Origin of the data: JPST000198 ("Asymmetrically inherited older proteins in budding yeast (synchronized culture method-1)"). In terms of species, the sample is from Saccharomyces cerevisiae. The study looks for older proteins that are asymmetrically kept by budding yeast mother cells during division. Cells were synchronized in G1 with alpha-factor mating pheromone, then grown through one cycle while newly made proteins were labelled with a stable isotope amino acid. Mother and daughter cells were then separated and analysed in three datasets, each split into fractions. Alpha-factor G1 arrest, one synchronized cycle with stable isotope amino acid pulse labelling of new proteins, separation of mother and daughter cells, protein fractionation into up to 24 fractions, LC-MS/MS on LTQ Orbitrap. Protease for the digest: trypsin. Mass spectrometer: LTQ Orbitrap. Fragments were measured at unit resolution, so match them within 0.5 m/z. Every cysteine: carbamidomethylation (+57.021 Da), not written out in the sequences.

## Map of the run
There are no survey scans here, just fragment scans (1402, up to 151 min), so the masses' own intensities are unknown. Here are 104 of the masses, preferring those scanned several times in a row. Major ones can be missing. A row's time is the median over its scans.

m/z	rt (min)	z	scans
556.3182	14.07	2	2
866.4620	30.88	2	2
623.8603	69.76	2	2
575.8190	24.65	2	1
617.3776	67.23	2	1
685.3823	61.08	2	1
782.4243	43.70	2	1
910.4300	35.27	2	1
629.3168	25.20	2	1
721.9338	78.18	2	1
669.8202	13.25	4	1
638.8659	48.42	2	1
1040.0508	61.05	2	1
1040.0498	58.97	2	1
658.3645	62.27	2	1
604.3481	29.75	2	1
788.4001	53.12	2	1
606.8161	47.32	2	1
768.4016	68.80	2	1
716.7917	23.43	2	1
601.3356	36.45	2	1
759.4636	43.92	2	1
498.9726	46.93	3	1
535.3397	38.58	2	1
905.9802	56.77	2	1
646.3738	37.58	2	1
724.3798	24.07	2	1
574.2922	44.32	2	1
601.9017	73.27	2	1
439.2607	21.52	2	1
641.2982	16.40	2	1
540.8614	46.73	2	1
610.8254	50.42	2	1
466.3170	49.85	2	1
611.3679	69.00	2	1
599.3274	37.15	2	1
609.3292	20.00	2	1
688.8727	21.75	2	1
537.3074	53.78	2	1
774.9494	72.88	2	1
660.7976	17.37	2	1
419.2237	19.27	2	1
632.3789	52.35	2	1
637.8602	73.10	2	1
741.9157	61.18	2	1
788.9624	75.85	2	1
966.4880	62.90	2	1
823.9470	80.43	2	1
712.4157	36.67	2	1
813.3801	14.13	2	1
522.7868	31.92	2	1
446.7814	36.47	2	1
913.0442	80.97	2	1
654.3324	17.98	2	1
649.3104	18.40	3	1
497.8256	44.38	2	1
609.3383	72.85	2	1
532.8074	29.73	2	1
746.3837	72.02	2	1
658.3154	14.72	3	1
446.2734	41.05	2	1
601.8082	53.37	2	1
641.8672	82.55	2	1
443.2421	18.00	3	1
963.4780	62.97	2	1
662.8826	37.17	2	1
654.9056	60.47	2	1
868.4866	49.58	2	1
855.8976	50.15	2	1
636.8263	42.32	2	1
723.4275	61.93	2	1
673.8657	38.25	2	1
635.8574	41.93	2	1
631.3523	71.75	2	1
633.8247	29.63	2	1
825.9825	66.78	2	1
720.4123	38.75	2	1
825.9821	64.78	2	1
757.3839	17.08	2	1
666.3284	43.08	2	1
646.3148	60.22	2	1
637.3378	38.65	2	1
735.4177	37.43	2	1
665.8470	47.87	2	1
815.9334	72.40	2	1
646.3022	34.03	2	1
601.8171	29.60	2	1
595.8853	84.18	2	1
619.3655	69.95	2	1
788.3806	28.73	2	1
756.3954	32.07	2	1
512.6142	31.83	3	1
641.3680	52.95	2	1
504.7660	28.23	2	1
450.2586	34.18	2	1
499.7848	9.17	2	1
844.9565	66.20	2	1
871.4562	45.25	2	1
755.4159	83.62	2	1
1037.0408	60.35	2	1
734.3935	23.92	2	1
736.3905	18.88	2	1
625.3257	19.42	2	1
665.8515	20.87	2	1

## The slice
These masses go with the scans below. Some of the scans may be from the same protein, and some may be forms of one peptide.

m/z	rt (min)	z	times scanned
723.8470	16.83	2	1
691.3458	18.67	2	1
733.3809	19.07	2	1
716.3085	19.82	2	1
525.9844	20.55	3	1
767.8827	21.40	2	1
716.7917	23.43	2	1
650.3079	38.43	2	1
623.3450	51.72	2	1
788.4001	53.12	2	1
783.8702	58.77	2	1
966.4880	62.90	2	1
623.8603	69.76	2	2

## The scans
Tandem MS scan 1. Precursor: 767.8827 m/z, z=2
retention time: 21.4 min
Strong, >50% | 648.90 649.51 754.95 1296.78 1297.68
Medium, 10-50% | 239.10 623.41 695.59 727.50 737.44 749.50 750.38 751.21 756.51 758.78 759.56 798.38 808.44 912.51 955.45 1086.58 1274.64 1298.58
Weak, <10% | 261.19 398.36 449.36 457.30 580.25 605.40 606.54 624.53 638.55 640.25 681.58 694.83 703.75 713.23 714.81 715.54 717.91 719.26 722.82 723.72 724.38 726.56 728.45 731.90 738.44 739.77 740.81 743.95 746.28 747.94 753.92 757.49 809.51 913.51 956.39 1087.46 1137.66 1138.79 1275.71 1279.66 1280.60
Ion assignments: 1296.78 is y11+; 648.90 is y11++; 1297.68 is y11+ isotope; 758.78 is parent-H2O++; 623.41 is y5+; 737.44 is y6+; 912.51 is b8+; 239.10 is b2+; 955.45 is y8+; 1086.58 is y9+; 798.38 is b7+; 808.44 is y7+; 727.50 is b6+; 1274.64 is b11+; 1279.66 is y11-NH3+; 580.25 is b5+; 956.39 is y8+ isotope; 1087.46 is y9+ isotope; 809.51 is y7+ isotope; 1137.66 is b10+; 624.53 is y5+ isotope; 1275.71 is b11+ isotope; 1280.60 is y11-NH3+ isotope; 261.19 is y2+; 913.51 is b8+ isotope; 449.36 is b4+; 738.44 is y6+ isotope; 605.40 is y5-H2O+; 1138.79 is b10+ isotope; 398.36 is y3+; 728.45 is b6+ isotope
Sequences that fit:
* THPLMFANPQHNK	99%
Source protein: Kelch repeat-containing protein 3 (KEL3, Q08979)

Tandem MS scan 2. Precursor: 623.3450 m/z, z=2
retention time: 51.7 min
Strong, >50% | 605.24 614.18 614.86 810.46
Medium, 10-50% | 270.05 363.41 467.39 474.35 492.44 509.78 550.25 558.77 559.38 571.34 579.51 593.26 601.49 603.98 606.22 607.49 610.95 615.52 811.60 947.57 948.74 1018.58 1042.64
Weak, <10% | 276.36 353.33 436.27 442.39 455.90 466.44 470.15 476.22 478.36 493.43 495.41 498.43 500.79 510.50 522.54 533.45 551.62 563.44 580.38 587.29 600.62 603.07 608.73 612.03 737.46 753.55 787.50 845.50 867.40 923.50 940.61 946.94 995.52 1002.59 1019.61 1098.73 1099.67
Ion assignments: 614.18 is parent-H2O++; 810.46 is y7+; 947.57 is y8+; 509.78 is y9++; 1018.58 is y9+; 474.35 is y8++; 948.74 is y8+ isotope; 811.60 is y7+ isotope; 1019.61 is y9+ isotope; 737.46 is b7+; 753.55 is y6+; 436.27 is b4+; 923.50 is b8+; 476.22 is b5-NH3+
Sequences that fit:
* NIAHGPFWLGK(+6.02)	99%
Source protein: Choline transporter (HNM1, P19807)

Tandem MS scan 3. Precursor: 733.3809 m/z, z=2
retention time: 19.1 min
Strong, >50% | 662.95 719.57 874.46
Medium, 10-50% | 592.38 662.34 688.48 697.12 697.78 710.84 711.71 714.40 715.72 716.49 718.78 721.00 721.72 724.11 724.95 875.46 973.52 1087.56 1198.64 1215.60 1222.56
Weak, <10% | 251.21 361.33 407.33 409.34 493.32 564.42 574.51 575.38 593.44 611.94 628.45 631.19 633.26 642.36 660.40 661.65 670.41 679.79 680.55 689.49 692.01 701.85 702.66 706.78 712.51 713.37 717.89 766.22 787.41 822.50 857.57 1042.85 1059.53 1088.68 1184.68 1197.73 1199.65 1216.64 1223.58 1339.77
Ion assignments: 874.46 is y7+; 724.11 is parent-H2O++; 592.38 is b5+; 1222.56 is b10+; 1215.60 is y10+; 1198.64 is y10-NH3+; 1087.56 is y9+; 875.46 is y7+ isotope; 973.52 is y8+; 251.21 is b2+; 593.44 is b5+ isotope; 361.33 is b3-H2O+; 1216.64 is y10+ isotope; 1199.65 is y10-NH3+ isotope; 575.38 is b5-NH3+; 493.32 is b4+; 1223.58 is b10+ isotope; 1088.68 is y9+ isotope; 564.42 is a5+; 1059.53 is b9+; 407.33 is y3+
Sequences that fit:
* HLQNVPNQQYPK	99%
Source protein: Serine/threonine-protein kinase CLA4 (CLA4, P48562)

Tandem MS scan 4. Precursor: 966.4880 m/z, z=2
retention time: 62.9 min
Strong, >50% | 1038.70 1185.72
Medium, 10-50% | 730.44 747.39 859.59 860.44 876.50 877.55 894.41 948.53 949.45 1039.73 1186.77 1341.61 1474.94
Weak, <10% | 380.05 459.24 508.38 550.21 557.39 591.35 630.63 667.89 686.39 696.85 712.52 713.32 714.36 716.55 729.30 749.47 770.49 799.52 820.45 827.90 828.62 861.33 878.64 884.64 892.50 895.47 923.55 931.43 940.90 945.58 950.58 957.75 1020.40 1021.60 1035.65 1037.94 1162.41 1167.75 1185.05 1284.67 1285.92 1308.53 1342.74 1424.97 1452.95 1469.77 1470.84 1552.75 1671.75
Ion assignments: 1038.70 is y9+; 1185.72 is y10+; 877.55 is b8-NH3+; 1039.73 is y9+ isotope; 1186.77 is y10+ isotope; 730.44 is b7-NH3+; 894.41 is b8+; 1341.61 is y12+; 747.39 is b7+; 876.50 is b8-H2O+; 729.30 is b7-H2O+; 827.90 is y15++; 1469.77 is y13+; 1452.95 is y13-NH3+; 770.49 is y6+; 1342.74 is y12+ isotope; 508.38 is y4+; 1284.67 is y11+; 1021.60 is y9-NH3+; 1552.75 is b14+; 895.47 is b8+ isotope; 923.55 is y8-H2O+; 799.52 is y14++; 1308.53 is b12-NH3+; 884.64 is y7+; 878.64 is b8-NH3+ isotope; 1162.41 is b11+; 1470.84 is y13+ isotope; 591.35 is b5+; 1167.75 is y10-H2O+; 957.75 is parent-H2O++
Sequences that fit:
* YNGQQGVFPGNYVQLNK(+6.02)	99%
Source protein: Reduced viability upon starvation protein 167 (RVS167, P39743)

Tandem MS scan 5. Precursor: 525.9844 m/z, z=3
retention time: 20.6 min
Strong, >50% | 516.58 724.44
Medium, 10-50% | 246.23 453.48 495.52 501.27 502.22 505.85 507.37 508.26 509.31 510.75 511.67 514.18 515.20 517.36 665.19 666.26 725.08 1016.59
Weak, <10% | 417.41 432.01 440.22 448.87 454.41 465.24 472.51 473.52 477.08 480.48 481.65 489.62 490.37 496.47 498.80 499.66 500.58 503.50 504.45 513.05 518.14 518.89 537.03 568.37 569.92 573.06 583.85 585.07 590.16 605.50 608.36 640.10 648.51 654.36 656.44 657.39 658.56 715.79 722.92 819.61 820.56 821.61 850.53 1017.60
Ion assignments: no ion series assigned
Sequences that fit: unknown

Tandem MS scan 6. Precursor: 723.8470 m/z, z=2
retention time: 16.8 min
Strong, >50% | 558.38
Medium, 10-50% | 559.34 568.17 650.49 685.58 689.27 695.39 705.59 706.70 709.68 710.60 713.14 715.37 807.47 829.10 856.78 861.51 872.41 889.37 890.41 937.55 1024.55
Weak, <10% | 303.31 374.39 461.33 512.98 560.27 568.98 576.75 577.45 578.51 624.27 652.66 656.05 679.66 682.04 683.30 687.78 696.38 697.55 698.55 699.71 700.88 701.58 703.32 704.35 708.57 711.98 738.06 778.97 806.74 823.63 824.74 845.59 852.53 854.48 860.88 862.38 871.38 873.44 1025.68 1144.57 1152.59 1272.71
Ion assignments: 558.38 is y5+; 889.37 is b7+; 695.39 is y6+; 559.34 is y5+ isotope; 1024.55 is y9+; 872.41 is b7-NH3+; 650.49 is y11++; 937.55 is y8+; 890.41 is b7+ isotope; 823.63 is y7+; 871.38 is b7-H2O+; 696.38 is y6+ isotope; 1272.71 is b11+; 512.98 is y9++; 461.33 is y4+; 1144.57 is b10+; 1025.68 is y9+ isotope; 374.39 is y3+; 624.27 is b5+; 1152.59 is y10+; 303.31 is y2+; 873.44 is b7-NH3+ isotope
Sequences that fit:
* FFQSNQHPSAQR	99%
Source protein: Coupling of ubiquitin conjugation to ER degradation protein 1 (CUE1, P38428)

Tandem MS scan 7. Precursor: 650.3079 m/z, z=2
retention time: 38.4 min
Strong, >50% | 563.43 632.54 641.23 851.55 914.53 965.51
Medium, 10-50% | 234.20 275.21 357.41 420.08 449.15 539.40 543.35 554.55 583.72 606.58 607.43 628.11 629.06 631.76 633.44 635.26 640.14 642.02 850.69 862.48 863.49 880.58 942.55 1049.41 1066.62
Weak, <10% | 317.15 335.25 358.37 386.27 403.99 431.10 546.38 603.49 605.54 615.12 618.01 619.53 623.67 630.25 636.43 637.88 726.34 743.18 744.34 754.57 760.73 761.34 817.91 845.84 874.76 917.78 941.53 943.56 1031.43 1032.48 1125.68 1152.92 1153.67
Ion assignments: 851.55 is y7+; 563.43 is y9++; 641.23 is parent-H2O++; 965.51 is y8+; 539.40 is y4+; 449.15 is b4+; 317.15 is b3-H2O+; 744.34 is b7-NH3+; 1125.68 is y9+; 743.18 is b7-H2O+; 431.10 is b4-H2O+; 546.38 is b5+; 761.34 is b7+; 335.25 is b3+; 754.57 is y6+
Sequences that fit:
* SSCNPTNLWSK(+6.02)	99%
Source protein: Transcriptional regulatory protein DOT6 (DOT6, P40059)

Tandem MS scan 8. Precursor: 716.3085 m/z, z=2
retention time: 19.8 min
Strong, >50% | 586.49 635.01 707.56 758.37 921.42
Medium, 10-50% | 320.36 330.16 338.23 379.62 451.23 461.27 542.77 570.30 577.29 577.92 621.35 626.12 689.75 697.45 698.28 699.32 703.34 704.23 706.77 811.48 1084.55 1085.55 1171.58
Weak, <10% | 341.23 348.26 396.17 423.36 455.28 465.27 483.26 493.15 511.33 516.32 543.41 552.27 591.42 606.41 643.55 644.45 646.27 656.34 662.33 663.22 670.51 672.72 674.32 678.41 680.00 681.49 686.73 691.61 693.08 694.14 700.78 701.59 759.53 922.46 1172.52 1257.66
Ion assignments: 707.56 is parent-H2O++; 635.01 is y10++; 586.49 is y9++; 758.37 is y6+; 921.42 is y7+; 621.35 is y5+; 577.29 is y9-H2O++; 1084.55 is y8+; 1171.58 is y9+; 542.77 is y8++; 461.27 is y4+; 330.16 is b3-H2O+; 320.36 is a3+; 379.62 is y6++; 811.48 is b6+; 922.46 is y7+ isotope; 759.53 is y6+ isotope; 1172.52 is y9+ isotope; 656.34 is b5-H2O+; 493.15 is b4-H2O+; 483.26 is a4+; 674.32 is b5+; 511.33 is b4+; 1257.66 is b10+; 348.26 is b3+
Sequences that fit:
* YPSYYHCNTAR	99%
Source protein: Heat shock protein 42 (HSP42, Q12329)

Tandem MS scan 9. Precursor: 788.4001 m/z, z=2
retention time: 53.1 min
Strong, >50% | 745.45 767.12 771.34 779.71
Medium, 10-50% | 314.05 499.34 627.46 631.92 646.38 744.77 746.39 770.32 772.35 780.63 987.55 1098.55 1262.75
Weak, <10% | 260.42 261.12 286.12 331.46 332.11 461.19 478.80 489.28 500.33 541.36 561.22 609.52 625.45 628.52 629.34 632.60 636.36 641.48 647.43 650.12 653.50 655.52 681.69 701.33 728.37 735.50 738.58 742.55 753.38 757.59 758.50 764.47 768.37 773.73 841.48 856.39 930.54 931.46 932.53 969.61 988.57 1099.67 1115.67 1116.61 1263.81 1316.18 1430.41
Ion assignments: 779.71 is parent-H2O++; 987.55 is y9+; 314.05 is y3-NH3+; 988.57 is y9+ isotope; 757.59 is y7+; 969.61 is y9-H2O+; 561.22 is a5+
Sequences that fit:
* DDMKVDDAIELALK	40%
* SSSAKQNQVSMPPSK	15%
* DDMVKDDAIELALK	10%
* anything else	35%
Source protein: Proteasome subunit alpha type-3 (PRE9, P23638), if the peptide is right

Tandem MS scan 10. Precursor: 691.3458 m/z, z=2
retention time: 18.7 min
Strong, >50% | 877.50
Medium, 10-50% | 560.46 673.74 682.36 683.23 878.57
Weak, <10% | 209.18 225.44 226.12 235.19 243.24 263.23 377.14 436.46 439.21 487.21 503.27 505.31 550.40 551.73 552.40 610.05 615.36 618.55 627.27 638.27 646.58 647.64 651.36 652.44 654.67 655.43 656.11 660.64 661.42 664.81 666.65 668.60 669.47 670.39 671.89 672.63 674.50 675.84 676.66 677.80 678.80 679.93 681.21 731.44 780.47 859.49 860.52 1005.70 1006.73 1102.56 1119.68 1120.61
Ion assignments: 877.50 is y7+; 878.57 is y7+ isotope; 560.46 is y9++; 683.23 is parent-NH3++; 682.36 is parent-H2O++; 651.36 is y5+; 1119.68 is y9+; 377.14 is b3+; 1005.70 is y8+; 235.19 is a2+; 860.52 is y7-NH3+; 780.47 is y6+; 503.27 is y8++; 505.31 is b4+; 652.44 is y5+ isotope; 859.49 is y7-H2O+; 610.05 is y10++; 550.40 is y4+; 731.44 is b6+; 1006.73 is y8+ isotope; 1120.61 is y9+ isotope
Sequences that fit:
* YVNKPETNFNR	99%
Source protein: Serine/threonine-protein kinase BUR1 (SGV1, P23293)

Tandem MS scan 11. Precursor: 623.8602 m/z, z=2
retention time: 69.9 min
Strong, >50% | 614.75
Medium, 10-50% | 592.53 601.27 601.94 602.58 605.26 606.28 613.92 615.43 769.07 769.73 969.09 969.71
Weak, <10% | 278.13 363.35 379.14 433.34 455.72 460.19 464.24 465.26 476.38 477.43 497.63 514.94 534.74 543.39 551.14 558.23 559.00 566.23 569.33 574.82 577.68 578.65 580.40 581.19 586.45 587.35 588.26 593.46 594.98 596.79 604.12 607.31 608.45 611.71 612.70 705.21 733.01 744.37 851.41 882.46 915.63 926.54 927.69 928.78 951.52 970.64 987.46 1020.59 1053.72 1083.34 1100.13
Ion assignments: 614.75 is parent-H2O++; 606.28 is y5+; 969.71 is y8+; 607.31 is y5+ isotope; 278.13 is b2+; 882.46 is y7+; 951.52 is y8-H2O+; 970.64 is y8+ isotope; 379.14 is y3+; 851.41 is b7-NH3+
Sequences that fit:
* YNSIYQVLIK(+6.02)	99%
Source protein: Nucleolar pre-ribosomal-associated protein 1 (URB1, P34241)

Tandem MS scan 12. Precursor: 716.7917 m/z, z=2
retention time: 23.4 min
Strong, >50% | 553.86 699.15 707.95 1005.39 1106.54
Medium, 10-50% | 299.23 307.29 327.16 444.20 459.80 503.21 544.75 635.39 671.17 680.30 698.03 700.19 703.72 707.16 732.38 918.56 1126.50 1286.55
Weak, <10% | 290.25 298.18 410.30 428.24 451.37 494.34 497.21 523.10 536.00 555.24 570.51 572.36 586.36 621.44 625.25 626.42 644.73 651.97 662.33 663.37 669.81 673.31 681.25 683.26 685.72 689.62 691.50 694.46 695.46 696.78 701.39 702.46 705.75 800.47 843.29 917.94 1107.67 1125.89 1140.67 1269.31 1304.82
Ion assignments: 553.86 is y8++; 707.95 is parent-H2O++; 1005.39 is y7+; 1106.54 is y8+; 918.56 is y6+; 544.75 is y8-H2O++; 635.39 is y9++; 299.23 is a2+; 732.38 is y5+; 307.29 is y2+; 1126.50 is b8+; 327.16 is b2+; 1286.55 is b9+; 503.21 is y7++; 459.80 is y6++; 444.20 is y3+; 428.24 is b3+; 572.36 is y4+; 1107.67 is y8+ isotope; 701.39 is b5+; 290.25 is y2-NH3+; 683.26 is b5-H2O+; 843.29 is b6-H2O+; 497.21 is b4-H2O+; 410.30 is b3-H2O+
Sequences that fit:
* YYTSWCQHCK	99%
Source protein: Protein disulfide isomerase MPD2 (MPD2, Q99316)

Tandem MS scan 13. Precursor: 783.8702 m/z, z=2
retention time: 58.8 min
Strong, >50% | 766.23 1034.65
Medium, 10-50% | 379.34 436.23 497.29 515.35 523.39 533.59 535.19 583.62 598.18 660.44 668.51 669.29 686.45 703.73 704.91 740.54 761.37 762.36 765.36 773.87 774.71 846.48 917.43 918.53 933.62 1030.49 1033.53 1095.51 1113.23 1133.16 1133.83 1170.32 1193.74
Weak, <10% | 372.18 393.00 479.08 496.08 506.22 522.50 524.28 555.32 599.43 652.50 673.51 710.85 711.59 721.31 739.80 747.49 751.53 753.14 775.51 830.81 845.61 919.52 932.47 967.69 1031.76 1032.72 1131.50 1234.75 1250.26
Ion assignments: 1034.65 is y9+; 774.71 is parent-H2O++; 933.62 is y8+; 668.51 is y6-H2O+; 846.48 is y7+; 515.35 is b6-H2O+; 686.45 is y6+; 1133.83 is y10+; 533.59 is b6+; 1234.75 is y11+; 555.32 is y5+; 721.31 is b8+
Sequences that fit:
* TGSSTVTSCMLGGFR(+6.02)	99%
Source protein: GTP cyclohydrolase 1 (FOL2, P51601)

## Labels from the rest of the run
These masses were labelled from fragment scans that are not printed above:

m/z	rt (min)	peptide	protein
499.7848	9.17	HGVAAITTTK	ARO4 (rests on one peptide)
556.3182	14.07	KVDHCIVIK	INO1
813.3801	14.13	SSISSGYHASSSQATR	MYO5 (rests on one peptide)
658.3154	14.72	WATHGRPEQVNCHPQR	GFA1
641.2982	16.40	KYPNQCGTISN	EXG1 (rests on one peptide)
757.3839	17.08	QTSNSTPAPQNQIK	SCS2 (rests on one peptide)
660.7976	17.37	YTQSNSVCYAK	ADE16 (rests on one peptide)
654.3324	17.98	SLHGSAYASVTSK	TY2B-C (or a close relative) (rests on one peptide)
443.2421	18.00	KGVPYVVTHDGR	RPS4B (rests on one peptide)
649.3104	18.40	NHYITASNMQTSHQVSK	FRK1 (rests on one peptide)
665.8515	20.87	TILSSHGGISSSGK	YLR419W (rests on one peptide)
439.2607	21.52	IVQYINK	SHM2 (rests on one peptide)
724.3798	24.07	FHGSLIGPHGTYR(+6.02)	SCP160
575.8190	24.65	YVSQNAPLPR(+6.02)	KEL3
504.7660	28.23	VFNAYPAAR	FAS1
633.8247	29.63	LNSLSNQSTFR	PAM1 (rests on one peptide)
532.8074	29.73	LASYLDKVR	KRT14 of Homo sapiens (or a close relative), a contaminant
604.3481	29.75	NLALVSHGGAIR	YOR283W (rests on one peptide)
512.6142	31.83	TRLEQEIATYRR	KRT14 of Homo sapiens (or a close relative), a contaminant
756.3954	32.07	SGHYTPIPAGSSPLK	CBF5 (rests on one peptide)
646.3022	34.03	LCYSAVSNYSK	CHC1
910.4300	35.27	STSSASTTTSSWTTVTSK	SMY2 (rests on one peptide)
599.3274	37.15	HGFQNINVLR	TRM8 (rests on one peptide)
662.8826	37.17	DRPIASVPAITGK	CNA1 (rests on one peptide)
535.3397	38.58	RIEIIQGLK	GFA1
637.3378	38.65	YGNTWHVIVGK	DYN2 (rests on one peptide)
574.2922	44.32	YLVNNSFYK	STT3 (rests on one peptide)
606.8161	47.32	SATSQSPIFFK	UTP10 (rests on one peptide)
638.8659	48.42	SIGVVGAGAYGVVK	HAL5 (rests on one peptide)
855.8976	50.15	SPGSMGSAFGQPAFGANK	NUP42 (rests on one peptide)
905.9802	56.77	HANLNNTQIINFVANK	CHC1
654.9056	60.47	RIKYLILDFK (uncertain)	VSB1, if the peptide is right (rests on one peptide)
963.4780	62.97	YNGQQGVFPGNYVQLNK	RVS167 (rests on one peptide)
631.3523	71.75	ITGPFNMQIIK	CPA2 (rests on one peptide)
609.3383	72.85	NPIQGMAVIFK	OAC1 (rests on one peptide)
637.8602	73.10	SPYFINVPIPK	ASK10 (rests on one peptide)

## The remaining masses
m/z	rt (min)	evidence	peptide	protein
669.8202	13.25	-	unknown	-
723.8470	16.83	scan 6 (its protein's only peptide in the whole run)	FFQSNQHPSAQR	CUE1 (rests on one peptide)
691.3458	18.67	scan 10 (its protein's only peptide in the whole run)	YVNKPETNFNR	SGV1 (rests on one peptide)
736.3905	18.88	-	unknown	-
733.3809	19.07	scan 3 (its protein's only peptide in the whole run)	HLQNVPNQQYPK	CLA4 (rests on one peptide)
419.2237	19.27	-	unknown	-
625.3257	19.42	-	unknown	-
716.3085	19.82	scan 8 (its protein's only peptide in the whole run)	YPSYYHCNTAR	HSP42 (rests on one peptide)
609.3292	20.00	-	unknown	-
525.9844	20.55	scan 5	unknown	-
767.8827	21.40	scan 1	THPLMFANPQHNK	KEL3
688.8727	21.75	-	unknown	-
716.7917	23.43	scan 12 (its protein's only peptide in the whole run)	YYTSWCQHCK	MPD2 (rests on one peptide)
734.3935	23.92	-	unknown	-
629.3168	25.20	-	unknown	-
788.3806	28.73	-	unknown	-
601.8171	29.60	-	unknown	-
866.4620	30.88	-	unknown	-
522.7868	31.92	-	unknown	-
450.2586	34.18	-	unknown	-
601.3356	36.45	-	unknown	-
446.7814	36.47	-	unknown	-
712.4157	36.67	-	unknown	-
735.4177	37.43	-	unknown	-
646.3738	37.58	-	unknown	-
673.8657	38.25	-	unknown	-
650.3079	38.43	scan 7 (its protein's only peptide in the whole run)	SSCNPTNLWSK(+6.02)	DOT6 (rests on one peptide)
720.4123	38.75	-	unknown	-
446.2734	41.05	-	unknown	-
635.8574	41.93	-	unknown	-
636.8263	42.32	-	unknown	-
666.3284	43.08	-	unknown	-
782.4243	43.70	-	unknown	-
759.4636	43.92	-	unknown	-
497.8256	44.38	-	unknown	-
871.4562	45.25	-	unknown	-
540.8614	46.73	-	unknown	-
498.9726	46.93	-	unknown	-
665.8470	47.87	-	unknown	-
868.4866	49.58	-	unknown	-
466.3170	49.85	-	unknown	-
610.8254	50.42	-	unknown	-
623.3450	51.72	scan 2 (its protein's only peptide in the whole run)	NIAHGPFWLGK(+6.02)	HNM1 (rests on one peptide)
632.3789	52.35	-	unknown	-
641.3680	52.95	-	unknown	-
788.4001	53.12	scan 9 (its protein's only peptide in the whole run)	DDMKVDDAIELALK (only a guess)	PRE9, if the peptide is right (rests on one peptide)
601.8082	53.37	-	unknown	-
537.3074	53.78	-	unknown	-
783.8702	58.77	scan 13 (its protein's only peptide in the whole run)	TGSSTVTSCMLGGFR(+6.02)	FOL2 (rests on one peptide)
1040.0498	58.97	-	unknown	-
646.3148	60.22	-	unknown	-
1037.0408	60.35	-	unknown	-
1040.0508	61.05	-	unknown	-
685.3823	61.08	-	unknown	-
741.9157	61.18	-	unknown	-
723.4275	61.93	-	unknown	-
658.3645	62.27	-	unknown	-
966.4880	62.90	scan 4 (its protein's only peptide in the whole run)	YNGQQGVFPGNYVQLNK(+6.02)	RVS167 (rests on one peptide)
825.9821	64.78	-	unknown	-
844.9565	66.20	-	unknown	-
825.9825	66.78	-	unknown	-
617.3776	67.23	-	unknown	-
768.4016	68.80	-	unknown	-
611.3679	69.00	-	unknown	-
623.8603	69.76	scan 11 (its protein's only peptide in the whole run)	YNSIYQVLIK(+6.02)	URB1 (rests on one peptide)
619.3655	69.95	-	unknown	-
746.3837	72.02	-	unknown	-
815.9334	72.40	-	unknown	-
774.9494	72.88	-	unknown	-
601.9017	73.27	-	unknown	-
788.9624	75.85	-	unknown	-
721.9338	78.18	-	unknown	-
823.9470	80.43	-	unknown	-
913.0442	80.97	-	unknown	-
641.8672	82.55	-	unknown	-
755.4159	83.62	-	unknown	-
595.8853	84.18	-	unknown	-